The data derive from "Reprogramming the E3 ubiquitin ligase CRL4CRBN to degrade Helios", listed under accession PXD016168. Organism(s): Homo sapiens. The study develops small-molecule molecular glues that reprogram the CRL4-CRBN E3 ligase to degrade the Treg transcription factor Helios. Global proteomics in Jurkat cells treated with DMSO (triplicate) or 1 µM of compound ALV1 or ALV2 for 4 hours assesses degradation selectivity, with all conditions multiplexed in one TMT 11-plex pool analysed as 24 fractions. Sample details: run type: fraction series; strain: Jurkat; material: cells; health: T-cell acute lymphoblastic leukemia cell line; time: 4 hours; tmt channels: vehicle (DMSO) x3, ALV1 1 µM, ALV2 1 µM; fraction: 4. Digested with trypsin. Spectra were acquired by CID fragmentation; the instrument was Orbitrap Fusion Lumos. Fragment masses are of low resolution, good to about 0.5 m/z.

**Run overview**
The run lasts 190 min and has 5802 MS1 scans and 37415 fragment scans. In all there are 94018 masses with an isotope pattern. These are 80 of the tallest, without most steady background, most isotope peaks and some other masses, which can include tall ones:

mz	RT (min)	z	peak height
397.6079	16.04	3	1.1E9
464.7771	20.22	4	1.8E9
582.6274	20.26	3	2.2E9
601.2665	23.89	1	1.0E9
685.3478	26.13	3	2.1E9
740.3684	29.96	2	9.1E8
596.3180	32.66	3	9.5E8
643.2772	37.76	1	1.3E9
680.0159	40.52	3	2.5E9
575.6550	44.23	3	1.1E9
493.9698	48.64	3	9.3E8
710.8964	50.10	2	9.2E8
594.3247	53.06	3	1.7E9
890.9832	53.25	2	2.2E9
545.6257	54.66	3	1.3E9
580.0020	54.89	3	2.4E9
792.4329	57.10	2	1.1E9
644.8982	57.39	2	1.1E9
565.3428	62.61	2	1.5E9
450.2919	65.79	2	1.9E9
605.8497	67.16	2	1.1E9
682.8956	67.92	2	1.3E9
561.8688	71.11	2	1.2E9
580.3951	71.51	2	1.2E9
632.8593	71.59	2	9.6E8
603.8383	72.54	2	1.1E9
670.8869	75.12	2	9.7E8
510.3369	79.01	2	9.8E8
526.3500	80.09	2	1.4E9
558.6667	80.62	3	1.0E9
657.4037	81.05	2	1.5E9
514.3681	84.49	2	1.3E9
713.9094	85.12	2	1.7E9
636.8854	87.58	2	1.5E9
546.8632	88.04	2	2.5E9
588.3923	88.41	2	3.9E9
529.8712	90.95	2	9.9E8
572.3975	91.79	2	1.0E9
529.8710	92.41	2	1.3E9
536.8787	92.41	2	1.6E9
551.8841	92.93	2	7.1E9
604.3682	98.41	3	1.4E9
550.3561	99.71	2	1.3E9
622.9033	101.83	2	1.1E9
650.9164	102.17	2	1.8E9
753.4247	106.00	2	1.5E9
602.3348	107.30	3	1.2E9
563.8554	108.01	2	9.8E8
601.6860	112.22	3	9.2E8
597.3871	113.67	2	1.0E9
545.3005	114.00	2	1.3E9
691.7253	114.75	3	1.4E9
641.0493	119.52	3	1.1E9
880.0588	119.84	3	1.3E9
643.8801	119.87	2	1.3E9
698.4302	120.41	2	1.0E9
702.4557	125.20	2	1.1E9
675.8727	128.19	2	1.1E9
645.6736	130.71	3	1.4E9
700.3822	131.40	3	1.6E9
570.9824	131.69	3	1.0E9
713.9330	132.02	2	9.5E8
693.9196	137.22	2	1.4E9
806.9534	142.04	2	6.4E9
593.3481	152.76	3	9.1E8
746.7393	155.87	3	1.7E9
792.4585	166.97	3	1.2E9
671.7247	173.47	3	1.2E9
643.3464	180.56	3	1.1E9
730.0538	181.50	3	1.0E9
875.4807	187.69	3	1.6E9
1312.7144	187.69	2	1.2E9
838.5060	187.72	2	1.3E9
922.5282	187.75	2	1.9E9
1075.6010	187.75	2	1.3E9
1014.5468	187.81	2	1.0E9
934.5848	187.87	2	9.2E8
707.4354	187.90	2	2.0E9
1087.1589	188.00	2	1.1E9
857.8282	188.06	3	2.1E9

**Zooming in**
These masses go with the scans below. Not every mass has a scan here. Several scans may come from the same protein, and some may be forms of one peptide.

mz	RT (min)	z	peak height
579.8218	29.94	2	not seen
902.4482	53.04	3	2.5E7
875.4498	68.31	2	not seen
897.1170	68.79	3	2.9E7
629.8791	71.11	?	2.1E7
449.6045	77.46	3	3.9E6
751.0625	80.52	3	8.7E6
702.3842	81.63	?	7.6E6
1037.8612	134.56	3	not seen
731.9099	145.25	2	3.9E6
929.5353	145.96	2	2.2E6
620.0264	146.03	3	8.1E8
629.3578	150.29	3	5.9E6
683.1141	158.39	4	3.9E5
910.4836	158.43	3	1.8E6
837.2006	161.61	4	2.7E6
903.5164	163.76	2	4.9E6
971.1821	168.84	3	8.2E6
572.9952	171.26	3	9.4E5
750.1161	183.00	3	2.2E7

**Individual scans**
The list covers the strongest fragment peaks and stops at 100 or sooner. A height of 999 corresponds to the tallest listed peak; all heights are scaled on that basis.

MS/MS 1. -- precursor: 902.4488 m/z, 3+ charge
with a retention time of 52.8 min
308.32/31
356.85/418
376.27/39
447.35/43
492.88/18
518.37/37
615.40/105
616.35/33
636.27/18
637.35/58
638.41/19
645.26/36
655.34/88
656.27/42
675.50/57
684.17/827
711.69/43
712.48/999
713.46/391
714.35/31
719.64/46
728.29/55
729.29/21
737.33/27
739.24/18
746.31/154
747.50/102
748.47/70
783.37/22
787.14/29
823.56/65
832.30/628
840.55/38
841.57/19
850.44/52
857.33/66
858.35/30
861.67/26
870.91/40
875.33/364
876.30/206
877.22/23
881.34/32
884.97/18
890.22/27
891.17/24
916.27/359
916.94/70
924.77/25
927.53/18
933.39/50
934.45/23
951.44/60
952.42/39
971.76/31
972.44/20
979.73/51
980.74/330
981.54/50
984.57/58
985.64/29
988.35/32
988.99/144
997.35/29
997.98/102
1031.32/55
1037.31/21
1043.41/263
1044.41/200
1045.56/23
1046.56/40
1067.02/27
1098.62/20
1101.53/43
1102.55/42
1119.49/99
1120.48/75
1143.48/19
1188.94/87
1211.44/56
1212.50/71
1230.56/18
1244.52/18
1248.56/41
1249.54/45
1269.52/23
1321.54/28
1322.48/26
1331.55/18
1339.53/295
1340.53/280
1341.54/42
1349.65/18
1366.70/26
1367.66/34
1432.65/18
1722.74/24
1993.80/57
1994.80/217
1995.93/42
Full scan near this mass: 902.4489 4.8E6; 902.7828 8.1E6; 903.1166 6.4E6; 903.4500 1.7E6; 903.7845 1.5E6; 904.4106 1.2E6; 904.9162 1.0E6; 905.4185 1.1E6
Match: AEEPM(ox)ATEPAPAGAPGDLGSQPPAAK(tmt)
Certainty: 0.99
What each peak is: 308.32 = y4++, 356.85 = y5++, 376.27 = y1, 447.35 = y2, 518.37 = y3, 615.40 = y4, 616.35 = y4 isotope, 645.26 = b6, 684.17 = y12++, 712.48 = y5, 713.46 = y5 isotope, 728.29 = b7-H2O, 729.29 = b7-H2O isotope, 746.31 = b7, 783.37 = y15++, 832.30 = y16++, 840.55 = y6, 841.57 = y6 isotope, 857.33 = b8-H2O, 858.35 = b8-H2O isotope, 875.33 = b8, 876.30 = b8 isotope, 916.27 = y18++, 927.53 = y7, 933.39 = b20++, 972.44 = b9, 980.74 = y19++, 984.57 = y8, 985.64 = y8 isotope, 997.35 = b21++, 1043.41 = b10, 1044.41 = b10 isotope, 1188.94 = y23++, 1211.44 = b12, 1321.54 = b14-H2O, 1322.48 = b14-H2O isotope, 1339.53 = b14, 1340.53 = b14 isotope, 1366.70 = y12, 1993.80 = b21

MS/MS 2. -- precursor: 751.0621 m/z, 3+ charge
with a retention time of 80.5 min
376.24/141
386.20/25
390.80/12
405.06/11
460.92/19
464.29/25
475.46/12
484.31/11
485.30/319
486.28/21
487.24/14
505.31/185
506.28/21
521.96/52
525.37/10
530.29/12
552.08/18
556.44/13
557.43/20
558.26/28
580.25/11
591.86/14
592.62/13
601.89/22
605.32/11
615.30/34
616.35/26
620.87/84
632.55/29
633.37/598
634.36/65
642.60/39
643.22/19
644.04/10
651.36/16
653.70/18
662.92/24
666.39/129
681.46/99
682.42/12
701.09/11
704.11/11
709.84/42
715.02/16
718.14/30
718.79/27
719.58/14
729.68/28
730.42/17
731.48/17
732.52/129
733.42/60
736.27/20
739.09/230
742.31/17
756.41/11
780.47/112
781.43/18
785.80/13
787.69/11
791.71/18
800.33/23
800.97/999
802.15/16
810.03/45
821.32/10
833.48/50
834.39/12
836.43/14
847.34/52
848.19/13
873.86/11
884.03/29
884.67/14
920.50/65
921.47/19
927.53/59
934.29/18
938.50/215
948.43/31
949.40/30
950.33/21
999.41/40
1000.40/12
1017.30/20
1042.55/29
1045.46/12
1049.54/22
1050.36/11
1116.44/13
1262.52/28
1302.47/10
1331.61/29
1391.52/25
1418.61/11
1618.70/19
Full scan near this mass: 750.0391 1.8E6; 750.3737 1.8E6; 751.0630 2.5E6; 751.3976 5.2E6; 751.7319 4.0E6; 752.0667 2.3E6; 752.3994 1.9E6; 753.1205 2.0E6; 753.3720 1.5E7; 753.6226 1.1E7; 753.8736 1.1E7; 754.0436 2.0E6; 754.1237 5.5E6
Match: (tmt)-GVVPVVM(ox)DC(cam)ESTVQEK(tmt)
Certainty: 0.99
What each peak is: 376.24 = y1, 386.20 = b2, 485.30 = b3, 486.28 = b3 isotope, 505.31 = y2, 506.28 = y2 isotope, 521.96 = b8++, 601.89 = b9++, 615.30 = y3-H2O, 633.37 = y3, 634.36 = y3 isotope, 662.92 = y9++, 666.39 = b10++, 681.46 = b5, 682.42 = b5 isotope, 709.84 = b11++, 732.52 = y4, 733.42 = y4 isotope, 736.27 = y10++, 780.47 = b6, 781.43 = b6 isotope, 800.97 = b13-H2O++, 810.03 = b13++, 833.48 = y5, 834.39 = y5 isotope, 884.03 = y13++, 920.50 = y6, 921.47 = y6 isotope, 927.53 = b7, 938.50 = b15++, 1042.55 = b8, 1049.54 = y7, 1050.36 = y7 isotope, 1331.61 = b10

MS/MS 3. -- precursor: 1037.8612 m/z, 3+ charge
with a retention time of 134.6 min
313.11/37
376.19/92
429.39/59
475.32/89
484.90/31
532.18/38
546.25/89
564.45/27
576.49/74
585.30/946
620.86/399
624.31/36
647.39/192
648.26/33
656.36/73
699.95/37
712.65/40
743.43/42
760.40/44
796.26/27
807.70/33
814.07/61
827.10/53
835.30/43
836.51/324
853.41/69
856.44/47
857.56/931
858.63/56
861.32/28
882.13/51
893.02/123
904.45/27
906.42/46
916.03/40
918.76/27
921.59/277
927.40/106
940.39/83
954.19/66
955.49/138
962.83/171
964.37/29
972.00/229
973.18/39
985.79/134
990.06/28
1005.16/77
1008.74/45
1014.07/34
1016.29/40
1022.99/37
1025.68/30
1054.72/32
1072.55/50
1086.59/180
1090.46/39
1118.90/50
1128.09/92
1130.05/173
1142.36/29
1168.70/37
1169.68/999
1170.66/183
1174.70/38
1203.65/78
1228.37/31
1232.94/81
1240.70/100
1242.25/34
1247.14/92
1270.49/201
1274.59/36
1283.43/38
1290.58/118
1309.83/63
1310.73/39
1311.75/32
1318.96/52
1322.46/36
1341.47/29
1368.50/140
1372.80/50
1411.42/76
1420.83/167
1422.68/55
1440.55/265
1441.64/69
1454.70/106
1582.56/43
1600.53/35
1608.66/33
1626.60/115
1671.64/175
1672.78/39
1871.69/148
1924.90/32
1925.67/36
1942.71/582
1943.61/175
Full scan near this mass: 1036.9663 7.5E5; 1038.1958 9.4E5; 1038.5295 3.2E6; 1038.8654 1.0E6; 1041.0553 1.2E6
Match: SALPYSSFSSDQGLGESSAAPSQPITAVK(tmt)
Certainty: 0.99
What each peak is: 376.19 = y1, 429.39 = y6++, 475.32 = y2, 532.18 = b5, 546.25 = y3, 585.30 = y9++, 620.86 = y10++, 647.39 = y4, 648.26 = y4 isotope, 656.36 = y11++, 699.95 = y12++, 760.40 = y5, 835.30 = b8-H2O, 836.51 = y15++, 853.41 = b8, 857.56 = y6, 858.63 = y6 isotope, 893.02 = y16++, 921.59 = y17++, 927.40 = b19-H2O++, 940.39 = b9, 962.83 = b20-H2O++, 972.00 = b20++, 985.79 = y18++ or y7, 1072.55 = y8, 1086.59 = y20++, 1128.09 = b23++, 1130.05 = y21++, 1142.36 = b11, 1169.68 = y9, 1170.66 = y9 isotope, 1203.65 = y22++, 1232.94 = b25++, 1240.70 = y10, 1247.14 = y23++, 1270.49 = b12, 1290.58 = y24++, 1368.50 = b28++, 1420.83 = y26++, 1440.55 = b14, 1441.64 = b14 isotope, 1608.66 = b16-H2O, 1626.60 = b16, 1671.64 = y15, 1672.78 = y15 isotope, 1871.69 = b19, 1942.71 = b20, 1943.61 = b20 isotope

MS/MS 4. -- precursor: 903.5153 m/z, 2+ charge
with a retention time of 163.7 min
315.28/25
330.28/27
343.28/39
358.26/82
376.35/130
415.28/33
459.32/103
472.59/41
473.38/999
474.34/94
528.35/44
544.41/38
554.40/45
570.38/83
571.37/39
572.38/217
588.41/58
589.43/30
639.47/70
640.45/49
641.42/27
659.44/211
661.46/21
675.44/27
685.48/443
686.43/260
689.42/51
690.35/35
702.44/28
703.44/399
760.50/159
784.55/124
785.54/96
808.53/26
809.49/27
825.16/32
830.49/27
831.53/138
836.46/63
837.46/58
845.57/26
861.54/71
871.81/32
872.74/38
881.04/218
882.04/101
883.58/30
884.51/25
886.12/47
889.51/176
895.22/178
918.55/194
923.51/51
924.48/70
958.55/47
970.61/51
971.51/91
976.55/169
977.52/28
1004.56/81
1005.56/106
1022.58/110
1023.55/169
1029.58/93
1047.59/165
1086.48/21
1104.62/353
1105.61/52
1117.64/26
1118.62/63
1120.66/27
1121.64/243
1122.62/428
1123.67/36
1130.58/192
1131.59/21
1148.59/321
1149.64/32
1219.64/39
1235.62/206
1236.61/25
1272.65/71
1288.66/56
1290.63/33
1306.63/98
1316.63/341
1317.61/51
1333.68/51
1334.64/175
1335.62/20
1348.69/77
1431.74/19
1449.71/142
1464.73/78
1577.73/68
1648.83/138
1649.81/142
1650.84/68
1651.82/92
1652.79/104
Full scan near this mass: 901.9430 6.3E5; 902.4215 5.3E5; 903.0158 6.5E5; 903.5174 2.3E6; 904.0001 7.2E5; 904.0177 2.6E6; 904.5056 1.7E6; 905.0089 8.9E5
Match: no reliable match

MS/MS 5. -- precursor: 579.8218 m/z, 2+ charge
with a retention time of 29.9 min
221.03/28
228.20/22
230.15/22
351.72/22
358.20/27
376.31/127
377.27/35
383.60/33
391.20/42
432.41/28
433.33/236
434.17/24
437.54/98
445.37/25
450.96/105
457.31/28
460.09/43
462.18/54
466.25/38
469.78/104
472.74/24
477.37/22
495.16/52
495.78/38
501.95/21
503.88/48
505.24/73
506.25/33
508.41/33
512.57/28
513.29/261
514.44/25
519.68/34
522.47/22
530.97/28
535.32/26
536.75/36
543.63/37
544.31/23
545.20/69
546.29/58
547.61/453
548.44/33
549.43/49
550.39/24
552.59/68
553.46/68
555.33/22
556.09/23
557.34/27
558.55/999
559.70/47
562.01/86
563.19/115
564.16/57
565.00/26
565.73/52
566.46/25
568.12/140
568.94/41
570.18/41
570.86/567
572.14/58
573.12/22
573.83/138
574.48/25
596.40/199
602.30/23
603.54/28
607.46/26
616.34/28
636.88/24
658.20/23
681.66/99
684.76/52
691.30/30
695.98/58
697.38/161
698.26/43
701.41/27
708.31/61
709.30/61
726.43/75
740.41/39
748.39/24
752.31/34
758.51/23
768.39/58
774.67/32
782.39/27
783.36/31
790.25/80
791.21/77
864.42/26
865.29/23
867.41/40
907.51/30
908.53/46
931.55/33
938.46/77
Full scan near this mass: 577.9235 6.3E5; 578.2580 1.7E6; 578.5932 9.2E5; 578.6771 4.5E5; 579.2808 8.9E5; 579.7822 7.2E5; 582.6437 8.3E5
Match: LNYATYGK(tmt)
Certainty: 0.99
What each peak is: 228.20 = b2, 376.31 = y1, 377.27 = y1 isotope, 391.20 = b3, 433.33 = y2, 434.17 = y2 isotope, 462.18 = b4, 563.19 = b5, 564.16 = b5 isotope, 570.86 = prec-H2O++, 596.40 = y3, 697.38 = y4, 698.26 = y4 isotope, 708.31 = b6-H2O, 726.43 = b6, 783.36 = b7, 931.55 = y6

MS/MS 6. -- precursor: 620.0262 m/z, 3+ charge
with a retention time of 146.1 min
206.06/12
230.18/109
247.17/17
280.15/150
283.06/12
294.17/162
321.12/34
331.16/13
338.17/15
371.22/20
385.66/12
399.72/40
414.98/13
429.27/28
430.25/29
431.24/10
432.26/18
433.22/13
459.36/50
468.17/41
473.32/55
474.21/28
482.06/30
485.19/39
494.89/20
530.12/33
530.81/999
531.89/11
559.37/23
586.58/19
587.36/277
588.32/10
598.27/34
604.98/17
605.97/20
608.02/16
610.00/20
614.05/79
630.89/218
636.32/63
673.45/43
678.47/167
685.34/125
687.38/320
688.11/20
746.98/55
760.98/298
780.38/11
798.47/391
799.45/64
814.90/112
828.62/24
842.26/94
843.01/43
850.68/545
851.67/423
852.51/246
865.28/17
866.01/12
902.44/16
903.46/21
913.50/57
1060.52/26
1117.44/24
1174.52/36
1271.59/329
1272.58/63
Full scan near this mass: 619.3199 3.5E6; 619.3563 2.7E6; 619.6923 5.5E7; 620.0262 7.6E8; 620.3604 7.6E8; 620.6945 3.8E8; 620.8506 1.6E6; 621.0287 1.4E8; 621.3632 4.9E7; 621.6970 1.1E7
Match: (tmt)-K(tmt)PGGFDISLFYR
Certainty: 0.99
What each peak is: 294.17 = b1++, 321.12 = y2-NH3, 338.17 = y2, 468.17 = y3-NH3, 473.32 = b5++, 485.19 = y3, 530.81 = y8++ or b6++, 587.36 = b1 or b7++, 598.27 = y4, 614.05 = prec-H2O+++, 630.89 = b8++, 636.32 = y11++, 678.47 = b9-H2O++, 685.34 = y5, 687.38 = b9++, 760.98 = b10++, 798.47 = b4 or y6, 842.26 = b11++, 913.50 = y7, 1117.44 = y9, 1174.52 = y10, 1271.59 = y11, 1272.58 = y11 isotope

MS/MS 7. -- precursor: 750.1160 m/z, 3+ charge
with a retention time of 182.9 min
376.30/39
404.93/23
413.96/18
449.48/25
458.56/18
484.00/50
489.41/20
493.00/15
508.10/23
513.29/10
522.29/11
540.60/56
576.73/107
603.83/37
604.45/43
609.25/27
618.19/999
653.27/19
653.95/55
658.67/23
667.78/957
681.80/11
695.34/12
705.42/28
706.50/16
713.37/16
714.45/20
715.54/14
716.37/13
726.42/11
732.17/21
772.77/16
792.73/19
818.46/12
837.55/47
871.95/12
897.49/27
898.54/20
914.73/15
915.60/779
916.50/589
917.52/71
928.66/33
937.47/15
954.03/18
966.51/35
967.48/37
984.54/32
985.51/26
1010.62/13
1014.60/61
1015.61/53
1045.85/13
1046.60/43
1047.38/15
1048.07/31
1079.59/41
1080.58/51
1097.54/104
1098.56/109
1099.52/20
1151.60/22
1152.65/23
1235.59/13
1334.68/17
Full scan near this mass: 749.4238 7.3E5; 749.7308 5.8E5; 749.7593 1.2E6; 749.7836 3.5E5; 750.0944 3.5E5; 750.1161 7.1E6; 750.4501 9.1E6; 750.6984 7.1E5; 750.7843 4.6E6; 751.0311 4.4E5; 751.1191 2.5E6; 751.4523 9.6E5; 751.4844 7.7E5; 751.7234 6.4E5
Match: (tmt)-GPELSLASIHVPLESIK(tmt)
Certainty: 0.99
What each peak is: 376.30 = y1, 489.41 = y2, 576.73 = y8++, 618.19 = b10++, 667.78 = b11++, 705.42 = y4, 706.50 = y4 isotope, 897.49 = b7, 898.54 = b7 isotope, 915.60 = y6, 966.51 = b8-H2O, 984.54 = b8, 1014.60 = y7, 1079.59 = b9-H2O, 1097.54 = b9, 1151.60 = y8

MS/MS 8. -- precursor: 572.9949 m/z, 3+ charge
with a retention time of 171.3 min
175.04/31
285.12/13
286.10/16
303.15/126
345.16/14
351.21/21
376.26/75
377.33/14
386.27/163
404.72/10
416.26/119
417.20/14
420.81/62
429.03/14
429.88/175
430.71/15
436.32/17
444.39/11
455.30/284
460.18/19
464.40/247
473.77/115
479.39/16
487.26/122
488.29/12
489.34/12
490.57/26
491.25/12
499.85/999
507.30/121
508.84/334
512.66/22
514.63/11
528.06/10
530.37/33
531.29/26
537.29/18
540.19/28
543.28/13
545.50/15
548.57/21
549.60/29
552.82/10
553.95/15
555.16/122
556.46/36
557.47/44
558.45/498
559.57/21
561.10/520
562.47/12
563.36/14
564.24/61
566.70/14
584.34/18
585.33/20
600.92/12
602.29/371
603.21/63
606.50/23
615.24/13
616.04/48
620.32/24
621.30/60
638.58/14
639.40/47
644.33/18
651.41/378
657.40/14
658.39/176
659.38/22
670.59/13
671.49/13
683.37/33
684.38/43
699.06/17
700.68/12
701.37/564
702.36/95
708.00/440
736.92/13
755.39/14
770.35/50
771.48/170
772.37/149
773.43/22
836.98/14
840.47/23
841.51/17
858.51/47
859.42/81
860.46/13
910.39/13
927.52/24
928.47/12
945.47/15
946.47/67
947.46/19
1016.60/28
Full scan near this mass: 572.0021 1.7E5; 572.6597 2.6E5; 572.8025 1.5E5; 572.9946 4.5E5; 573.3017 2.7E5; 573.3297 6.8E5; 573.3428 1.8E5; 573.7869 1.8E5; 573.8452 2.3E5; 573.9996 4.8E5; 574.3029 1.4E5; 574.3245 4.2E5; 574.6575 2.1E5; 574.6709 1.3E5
Match: (tmt)-SLEVISSAVDALQR
Certainty: 0.99
What each peak is: 175.04 = y1, 303.15 = y2, 351.21 = y6++, 386.27 = b5++, 416.26 = y3, 417.20 = y3 isotope, 429.88 = b6++ or y8++, 464.40 = b7-H2O++, 473.77 = y9++ or b7++, 487.26 = y4, 488.29 = y4 isotope, 499.85 = b8-H2O++, 508.84 = b8++, 530.37 = y10++, 558.45 = b9++, 585.33 = y5-NH3, 602.29 = y5, 603.21 = y5 isotope, 616.04 = b10++, 651.41 = b11++, 658.39 = b4, 659.38 = b4 isotope, 683.37 = y6-H2O, 684.38 = y6-NH3, 701.37 = y6, 702.36 = y6 isotope, 708.00 = b12++, 771.48 = b5, 840.47 = b6-H2O, 858.51 = b6, 859.42 = y8, 860.46 = y8 isotope, 927.52 = b7-H2O, 928.47 = b7-H2O isotope, 946.47 = y9, 947.46 = y9 isotope, 1016.60 = b8

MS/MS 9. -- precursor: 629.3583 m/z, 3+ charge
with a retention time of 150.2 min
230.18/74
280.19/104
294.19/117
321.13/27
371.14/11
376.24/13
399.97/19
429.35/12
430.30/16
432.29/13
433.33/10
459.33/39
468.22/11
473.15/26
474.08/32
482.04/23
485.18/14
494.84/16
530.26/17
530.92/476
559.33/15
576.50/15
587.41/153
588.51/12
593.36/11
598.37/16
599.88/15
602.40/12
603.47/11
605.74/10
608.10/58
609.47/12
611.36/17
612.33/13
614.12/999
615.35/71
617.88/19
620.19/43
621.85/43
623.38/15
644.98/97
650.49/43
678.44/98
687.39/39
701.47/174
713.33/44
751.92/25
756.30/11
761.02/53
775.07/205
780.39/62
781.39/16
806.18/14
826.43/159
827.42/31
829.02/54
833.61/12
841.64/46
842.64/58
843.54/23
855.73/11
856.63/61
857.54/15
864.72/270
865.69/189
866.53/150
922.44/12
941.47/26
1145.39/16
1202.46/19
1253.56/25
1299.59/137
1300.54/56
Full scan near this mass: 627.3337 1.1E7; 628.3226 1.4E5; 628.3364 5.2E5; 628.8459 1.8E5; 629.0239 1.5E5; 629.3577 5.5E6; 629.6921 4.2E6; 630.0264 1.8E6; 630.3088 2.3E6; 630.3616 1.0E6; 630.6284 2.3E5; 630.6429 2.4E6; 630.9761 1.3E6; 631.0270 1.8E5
Relative to scan 6, this peptide measures about 28.00 Da heavier. The peaks in common include scan 6's b1++. Shifted by that mass, divided by the ion's charge: that scan's b8++ to 644.98, b9++ to 701.47, b10++ to 775.07, b11++ to 856.63, y5 to 713.33.
Match: (tmt)-K(tmt)PGGFDIS(fo)LFYR
Certainty: 0.90
What each peak is: 294.19 = b1++, 321.13 = y2-NH3, 530.92 = b6++, 587.41 = b1 or b7++, 644.98 = b8++, 650.49 = y11++, 701.47 = b9++, 713.33 = y5, 775.07 = b10++, 780.39 = b4-H2O, 781.39 = b4-H2O isotope, 826.43 = y6, 827.42 = y6 isotope, 856.63 = b11++, 941.47 = y7, 1299.59 = y11, 1300.54 = y11 isotope

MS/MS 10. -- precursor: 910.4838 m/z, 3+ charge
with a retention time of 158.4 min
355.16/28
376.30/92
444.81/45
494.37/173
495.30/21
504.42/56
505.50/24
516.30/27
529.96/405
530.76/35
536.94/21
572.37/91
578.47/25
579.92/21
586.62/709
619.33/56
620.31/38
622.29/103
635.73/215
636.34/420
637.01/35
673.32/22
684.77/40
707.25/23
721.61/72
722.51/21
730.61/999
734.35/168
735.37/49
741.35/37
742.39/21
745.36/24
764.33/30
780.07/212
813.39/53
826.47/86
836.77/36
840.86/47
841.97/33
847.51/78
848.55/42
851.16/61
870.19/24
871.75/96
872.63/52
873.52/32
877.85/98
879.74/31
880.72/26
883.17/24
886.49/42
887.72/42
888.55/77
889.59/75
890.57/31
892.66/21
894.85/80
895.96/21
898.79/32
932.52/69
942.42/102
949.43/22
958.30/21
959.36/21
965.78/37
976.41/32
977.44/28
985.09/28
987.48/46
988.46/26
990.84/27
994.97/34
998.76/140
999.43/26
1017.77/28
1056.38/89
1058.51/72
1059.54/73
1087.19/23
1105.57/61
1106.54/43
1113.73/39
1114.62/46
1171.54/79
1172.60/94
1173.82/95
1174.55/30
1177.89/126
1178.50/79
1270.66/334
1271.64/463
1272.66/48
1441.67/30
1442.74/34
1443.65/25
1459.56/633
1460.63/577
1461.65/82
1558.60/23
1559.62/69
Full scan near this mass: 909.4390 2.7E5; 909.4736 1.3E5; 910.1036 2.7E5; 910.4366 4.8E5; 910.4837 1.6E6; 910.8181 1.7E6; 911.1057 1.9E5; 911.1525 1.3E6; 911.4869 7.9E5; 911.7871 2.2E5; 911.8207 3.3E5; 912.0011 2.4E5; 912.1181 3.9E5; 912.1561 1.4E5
Match: RNIPPYFVALVPQEEELDDQK(tmt)
Certainty: 0.99
What each peak is: 376.30 = y1, 494.37 = b8++, 504.42 = y2, 505.50 = y2 isotope, 529.96 = b9++, 586.62 = b10++, 619.33 = y3, 636.34 = b11++, 730.61 = y10++, 734.35 = y4, 735.37 = y4 isotope, 741.35 = b6, 742.39 = b6 isotope, 780.07 = y11++, 847.51 = y5, 848.55 = y5 isotope, 871.75 = y13++, 877.85 = b15++, 888.55 = b7, 942.42 = b16++, 976.41 = y6, 987.48 = b8, 988.46 = b8 isotope, 994.97 = y15++, 998.76 = b17++, 1056.38 = b18++, 1058.51 = b9, 1105.57 = y7, 1106.54 = y7 isotope, 1171.54 = b10, 1173.82 = y18++, 1177.89 = b20++, 1270.66 = b11, 1459.56 = y10, 1460.63 = y10 isotope, 1558.60 = y11

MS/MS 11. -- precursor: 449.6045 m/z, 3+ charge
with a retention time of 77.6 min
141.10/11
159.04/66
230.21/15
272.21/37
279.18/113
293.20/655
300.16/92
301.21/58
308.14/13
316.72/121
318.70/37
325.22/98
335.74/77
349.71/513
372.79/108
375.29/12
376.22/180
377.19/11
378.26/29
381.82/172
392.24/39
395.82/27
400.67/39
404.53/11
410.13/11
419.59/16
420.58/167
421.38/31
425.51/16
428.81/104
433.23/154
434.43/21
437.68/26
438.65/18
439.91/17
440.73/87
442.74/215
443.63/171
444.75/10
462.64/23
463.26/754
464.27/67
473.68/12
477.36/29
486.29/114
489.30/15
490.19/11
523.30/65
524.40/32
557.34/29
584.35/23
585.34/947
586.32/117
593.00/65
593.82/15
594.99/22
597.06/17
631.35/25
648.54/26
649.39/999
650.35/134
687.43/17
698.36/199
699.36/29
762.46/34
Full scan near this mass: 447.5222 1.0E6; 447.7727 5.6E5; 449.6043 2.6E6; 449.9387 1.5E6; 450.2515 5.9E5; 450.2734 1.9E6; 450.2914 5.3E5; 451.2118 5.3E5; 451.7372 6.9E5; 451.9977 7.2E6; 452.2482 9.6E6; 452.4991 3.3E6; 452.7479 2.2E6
Match: (tmt)-AFHIWSK(tmt)
Certainty: 0.99
What each peak is: 159.04 = Imm-W, 293.20 = b3++, 325.22 = y3++, 349.71 = b4++, 372.79 = y4-H2O++, 376.22 = y1, 377.19 = y1 isotope, 381.82 = y4++, 442.74 = b5++, 463.26 = y2, 464.27 = y2 isotope, 486.29 = b6++, 557.34 = a3, 585.34 = b3, 586.32 = b3 isotope, 631.35 = y3-H2O, 649.39 = y3, 650.35 = y3 isotope, 698.36 = b4, 699.36 = b4 isotope, 762.46 = y4

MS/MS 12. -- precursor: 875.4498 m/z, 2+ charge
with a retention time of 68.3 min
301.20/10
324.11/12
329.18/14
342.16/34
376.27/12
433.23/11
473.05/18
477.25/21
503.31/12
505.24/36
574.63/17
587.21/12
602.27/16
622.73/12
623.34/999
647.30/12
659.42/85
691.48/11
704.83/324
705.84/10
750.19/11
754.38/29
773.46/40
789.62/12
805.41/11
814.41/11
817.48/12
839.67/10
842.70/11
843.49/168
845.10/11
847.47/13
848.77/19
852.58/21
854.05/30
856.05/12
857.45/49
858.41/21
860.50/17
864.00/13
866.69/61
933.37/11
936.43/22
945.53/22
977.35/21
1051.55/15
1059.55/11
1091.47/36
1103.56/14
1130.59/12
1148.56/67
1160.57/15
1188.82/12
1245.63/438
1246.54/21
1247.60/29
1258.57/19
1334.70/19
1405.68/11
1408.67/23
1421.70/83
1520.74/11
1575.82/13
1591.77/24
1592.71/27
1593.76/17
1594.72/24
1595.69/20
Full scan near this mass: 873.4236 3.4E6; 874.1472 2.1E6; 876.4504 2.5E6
Match: ELVYPPDYNPEGK(tmt)
Certainty: 0.99
What each peak is: 342.16 = b3, 376.27 = y1, 477.25 = a4, 505.24 = b4, 623.34 = y9++, 659.42 = y4, 704.83 = y10++, 754.38 = y11++, 773.46 = y5, 814.41 = b7, 936.43 = y6, 977.35 = b8, 1091.47 = b9, 1148.56 = y8, 1245.63 = y9, 1246.54 = y9 isotope, 1408.67 = y10

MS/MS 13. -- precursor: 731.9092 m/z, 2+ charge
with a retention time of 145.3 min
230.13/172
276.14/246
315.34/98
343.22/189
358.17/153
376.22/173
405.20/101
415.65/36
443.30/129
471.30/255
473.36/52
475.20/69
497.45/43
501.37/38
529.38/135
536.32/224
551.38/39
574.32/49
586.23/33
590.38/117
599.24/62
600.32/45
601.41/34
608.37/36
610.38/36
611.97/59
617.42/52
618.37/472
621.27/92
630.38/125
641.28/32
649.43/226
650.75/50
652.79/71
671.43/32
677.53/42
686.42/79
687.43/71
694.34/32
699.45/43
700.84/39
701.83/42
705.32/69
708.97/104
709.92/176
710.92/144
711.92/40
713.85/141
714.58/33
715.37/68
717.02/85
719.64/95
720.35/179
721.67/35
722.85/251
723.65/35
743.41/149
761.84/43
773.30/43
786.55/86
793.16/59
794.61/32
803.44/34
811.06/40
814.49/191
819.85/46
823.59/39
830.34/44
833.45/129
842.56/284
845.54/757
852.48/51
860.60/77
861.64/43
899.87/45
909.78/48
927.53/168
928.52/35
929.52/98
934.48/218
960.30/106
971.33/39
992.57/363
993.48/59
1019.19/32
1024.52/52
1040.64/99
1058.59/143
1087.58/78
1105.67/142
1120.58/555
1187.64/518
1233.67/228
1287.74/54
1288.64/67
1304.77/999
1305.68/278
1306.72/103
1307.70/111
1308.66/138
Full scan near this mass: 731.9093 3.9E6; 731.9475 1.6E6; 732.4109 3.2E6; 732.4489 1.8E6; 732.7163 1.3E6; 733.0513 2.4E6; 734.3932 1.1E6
Match: (tmt)-LWTLVSEQ(deam)TR
Certainty: 0.99
What each peak is: 276.14 = y2, 315.34 = a1, 343.22 = b1, 405.20 = y3, 501.37 = a2, 529.38 = b2, 621.27 = y5, 630.38 = b3, 715.37 = a4, 720.35 = y6, 722.85 = prec-H2O++, 743.41 = b4, 814.49 = a5, 833.45 = y7, 842.56 = b5, 929.52 = b6, 934.48 = y8, 1040.64 = b7-H2O, 1058.59 = b7, 1120.58 = y9, 1187.64 = b8, 1288.64 = b9

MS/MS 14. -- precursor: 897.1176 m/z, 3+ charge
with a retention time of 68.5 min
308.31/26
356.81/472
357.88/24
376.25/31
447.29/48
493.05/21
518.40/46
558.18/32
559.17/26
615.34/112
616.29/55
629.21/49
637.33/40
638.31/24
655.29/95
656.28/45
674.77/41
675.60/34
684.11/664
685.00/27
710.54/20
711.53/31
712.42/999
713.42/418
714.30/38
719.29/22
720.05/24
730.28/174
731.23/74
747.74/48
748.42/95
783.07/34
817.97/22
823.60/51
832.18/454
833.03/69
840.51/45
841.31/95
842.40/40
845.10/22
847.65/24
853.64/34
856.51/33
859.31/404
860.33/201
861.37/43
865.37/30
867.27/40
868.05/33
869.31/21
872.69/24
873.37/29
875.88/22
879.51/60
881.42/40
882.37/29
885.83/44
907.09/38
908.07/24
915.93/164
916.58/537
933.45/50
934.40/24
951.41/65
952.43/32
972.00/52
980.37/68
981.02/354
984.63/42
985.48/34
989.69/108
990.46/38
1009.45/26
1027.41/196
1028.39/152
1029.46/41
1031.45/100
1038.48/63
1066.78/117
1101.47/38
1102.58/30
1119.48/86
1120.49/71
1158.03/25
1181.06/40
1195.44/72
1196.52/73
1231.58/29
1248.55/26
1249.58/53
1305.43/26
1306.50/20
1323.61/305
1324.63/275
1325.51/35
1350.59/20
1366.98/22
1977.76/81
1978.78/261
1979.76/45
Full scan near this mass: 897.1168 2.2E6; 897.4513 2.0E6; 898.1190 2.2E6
Relative to scan 1, the neutral mass is about 15.99 Da lighter. The peaks in common include scan 1's y4++, y5, y5++, y6, y8, y12++, y16++ and y18++. Moved by the same mass: that scan's b6 to 629.21, b7 to 730.28, b8 to 859.31, b10 to 1027.41, b12 to 1195.44.
Match: AEEPMATEPAPAGAPGDLGSQPPAAK(tmt)
Certainty: 0.99
What each peak is: 308.31 = y4++, 356.81 = y5++, 376.25 = y1, 447.29 = y2, 518.40 = y3, 558.18 = b5, 615.34 = y4, 616.29 = y4 isotope, 629.21 = b6, 684.11 = y12++, 712.42 = y5, 713.42 = y5 isotope, 719.29 = y13++, 730.28 = b7, 731.23 = b7 isotope, 832.18 = y16++, 840.51 = y6, 841.31 = b8-H2O, 842.40 = b8-H2O isotope, 859.31 = b8, 860.33 = b8 isotope, 915.93 = y18++, 984.63 = y8, 985.48 = y8 isotope, 989.69 = b21++, 1009.45 = b10-H2O, 1027.41 = b10, 1028.39 = b10 isotope, 1031.45 = y20++, 1066.78 = y21++, 1195.44 = b12, 1323.61 = b14, 1324.63 = b14 isotope, 1977.76 = b21

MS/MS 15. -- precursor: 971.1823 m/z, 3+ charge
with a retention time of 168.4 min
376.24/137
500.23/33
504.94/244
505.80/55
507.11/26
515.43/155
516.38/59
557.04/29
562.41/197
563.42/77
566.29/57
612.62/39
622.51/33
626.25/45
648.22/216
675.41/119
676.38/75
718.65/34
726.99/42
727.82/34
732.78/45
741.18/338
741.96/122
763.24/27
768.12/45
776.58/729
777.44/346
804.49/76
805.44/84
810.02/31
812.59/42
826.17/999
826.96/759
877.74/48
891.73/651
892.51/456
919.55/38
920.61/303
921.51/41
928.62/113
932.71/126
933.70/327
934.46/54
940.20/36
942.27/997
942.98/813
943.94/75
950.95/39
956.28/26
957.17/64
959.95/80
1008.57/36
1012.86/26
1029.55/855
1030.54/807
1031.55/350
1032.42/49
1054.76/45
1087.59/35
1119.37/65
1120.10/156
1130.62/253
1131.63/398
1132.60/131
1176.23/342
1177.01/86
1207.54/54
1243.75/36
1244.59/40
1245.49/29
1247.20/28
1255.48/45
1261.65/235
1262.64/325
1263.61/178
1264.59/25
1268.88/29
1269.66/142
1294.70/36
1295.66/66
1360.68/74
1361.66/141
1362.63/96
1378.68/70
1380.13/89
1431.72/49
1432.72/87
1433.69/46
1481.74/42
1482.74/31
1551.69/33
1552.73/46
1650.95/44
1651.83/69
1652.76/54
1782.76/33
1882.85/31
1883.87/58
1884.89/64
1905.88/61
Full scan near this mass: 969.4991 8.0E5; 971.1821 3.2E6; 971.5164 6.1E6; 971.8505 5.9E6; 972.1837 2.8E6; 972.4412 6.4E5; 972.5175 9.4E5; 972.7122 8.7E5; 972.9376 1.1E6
Match: (tmt)-NRPPGAADNTAWAVMTPQELWK(tmt)
Certainty: 0.99
What each peak is: 376.24 = y1, 500.23 = b2, 504.94 = b8++, 515.43 = y6++, 562.41 = y2, 563.42 = y2 isotope, 648.22 = b11++, 675.41 = y3, 741.18 = b12++, 776.58 = b13++, 805.44 = b6-NH3, 826.17 = b14++, 891.73 = b15++, 932.71 = y5, 942.27 = b16++, 1008.57 = b8, 1029.55 = y6, 1054.76 = b18++, 1130.62 = y7, 1244.59 = y8-NH3, 1245.49 = y8-NH3 isotope, 1261.65 = y8, 1268.88 = b21++, 1294.70 = b11, 1360.68 = y9, 1431.72 = y10, 1551.69 = b13, 1650.95 = b14, 1882.85 = b16

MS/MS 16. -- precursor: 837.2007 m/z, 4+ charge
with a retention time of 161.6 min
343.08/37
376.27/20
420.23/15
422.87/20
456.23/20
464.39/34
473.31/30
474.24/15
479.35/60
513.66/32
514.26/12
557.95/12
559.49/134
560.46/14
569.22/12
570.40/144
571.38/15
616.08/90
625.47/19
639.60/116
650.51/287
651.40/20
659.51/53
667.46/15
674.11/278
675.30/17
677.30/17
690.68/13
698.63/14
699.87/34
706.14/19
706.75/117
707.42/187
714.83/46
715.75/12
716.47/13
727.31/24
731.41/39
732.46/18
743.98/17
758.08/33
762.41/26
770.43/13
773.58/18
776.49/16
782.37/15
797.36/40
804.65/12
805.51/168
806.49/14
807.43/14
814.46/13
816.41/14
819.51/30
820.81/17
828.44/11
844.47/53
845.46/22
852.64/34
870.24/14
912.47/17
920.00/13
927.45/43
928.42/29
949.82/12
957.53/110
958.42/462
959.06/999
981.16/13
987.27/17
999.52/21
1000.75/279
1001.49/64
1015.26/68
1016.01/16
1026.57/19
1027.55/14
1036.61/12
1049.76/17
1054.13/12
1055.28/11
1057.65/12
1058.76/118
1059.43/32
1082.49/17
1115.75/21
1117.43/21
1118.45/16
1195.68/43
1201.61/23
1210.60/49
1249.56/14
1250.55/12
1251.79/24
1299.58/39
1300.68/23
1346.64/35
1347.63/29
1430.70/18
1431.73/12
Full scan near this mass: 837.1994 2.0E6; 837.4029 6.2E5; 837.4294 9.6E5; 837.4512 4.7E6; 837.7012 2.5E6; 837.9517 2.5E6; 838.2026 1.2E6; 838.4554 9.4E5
Match: (tmt)-SQGNDILC(cam)LSLPDK(tmt)PPPQPQQWNVR
Certainty: 0.99
What each peak is: 464.39 = y7++, 559.49 = b8++, 616.08 = b4 or b9++, 639.60 = y14+++, 674.11 = y11++, 731.41 = b5, 732.46 = b5 isotope, 844.47 = b6, 845.46 = b6 isotope, 852.64 = y12++, 927.45 = y7, 928.42 = y7 isotope, 957.53 = b7, 958.42 = y14++, 1000.75 = b14++, 1015.26 = y15++, 1058.76 = y16++, 1117.43 = b8, 1118.45 = b8 isotope, 1251.79 = y19++, 1346.64 = y11, 1347.63 = y11 isotope

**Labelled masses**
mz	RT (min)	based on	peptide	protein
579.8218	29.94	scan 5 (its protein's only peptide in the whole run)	LNYATYGK(tmt)	TRNAU1AP (rests on one peptide)
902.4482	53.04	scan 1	AEEPM(ox)ATEPAPAGAPGDLGSQPPAAK(tmt)	CLUH
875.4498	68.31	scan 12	ELVYPPDYNPEGK(tmt)	XRCC6
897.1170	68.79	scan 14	AEEPMATEPAPAGAPGDLGSQPPAAK(tmt)	CLUH
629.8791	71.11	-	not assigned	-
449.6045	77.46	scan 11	(tmt)-AFHIWSK(tmt)	NCAPD3
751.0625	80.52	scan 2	(tmt)-GVVPVVM(ox)DC(cam)ESTVQEK(tmt)	NCAPD3
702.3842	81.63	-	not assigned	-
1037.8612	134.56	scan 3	SALPYSSFSSDQGLGESSAAPSQPITAVK(tmt)	YLPM1
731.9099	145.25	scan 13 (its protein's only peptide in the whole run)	(tmt)-LWTLVSEQ(deam)TR	RPL27A (rests on one peptide)
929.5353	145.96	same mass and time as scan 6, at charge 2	(tmt)-K(tmt)PGGFDISLFYR	XRCC6
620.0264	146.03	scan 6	(tmt)-K(tmt)PGGFDISLFYR	XRCC6
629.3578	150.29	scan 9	(tmt)-K(tmt)PGGFDIS(fo)LFYR	XRCC6
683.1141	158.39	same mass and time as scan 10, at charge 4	RNIPPYFVALVPQEEELDDQK(tmt)	XRCC6
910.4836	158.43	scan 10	RNIPPYFVALVPQEEELDDQK(tmt)	XRCC6
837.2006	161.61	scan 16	(tmt)-SQGNDILC(cam)LSLPDK(tmt)PPPQPQQWNVR	NCAPD3
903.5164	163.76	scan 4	not assigned	-
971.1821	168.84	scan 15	(tmt)-NRPPGAADNTAWAVMTPQELWK(tmt)	CLUH
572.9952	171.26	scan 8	(tmt)-SLEVISSAVDALQR	NCAPD3
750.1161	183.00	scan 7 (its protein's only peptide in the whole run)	(tmt)-GPELSLASIHVPLESIK(tmt)	GGA3 (rests on one peptide)

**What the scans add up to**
- Scans 1, 14 and 15: 2 peptides of Clustered mitochondria protein homolog (CLUH, O75153). These scans cover residues 875-896 and 1276-1301 of its 1309 residues.
- Scans 2, 8, 11 and 16: 4 peptides of Condensin-2 complex subunit D3 (NCAPD3, P42695). These scans cover residues 623-638, 688-694, 791-804 and 1449-1473 of its 1498 residues.
- Scans 6, 9, 10 and 12: 3 peptides of X-ray repair cross-complementing protein 6 (XRCC6, P12956). These scans cover residues 207-218, 404-424 and 527-539 of its 609 residues.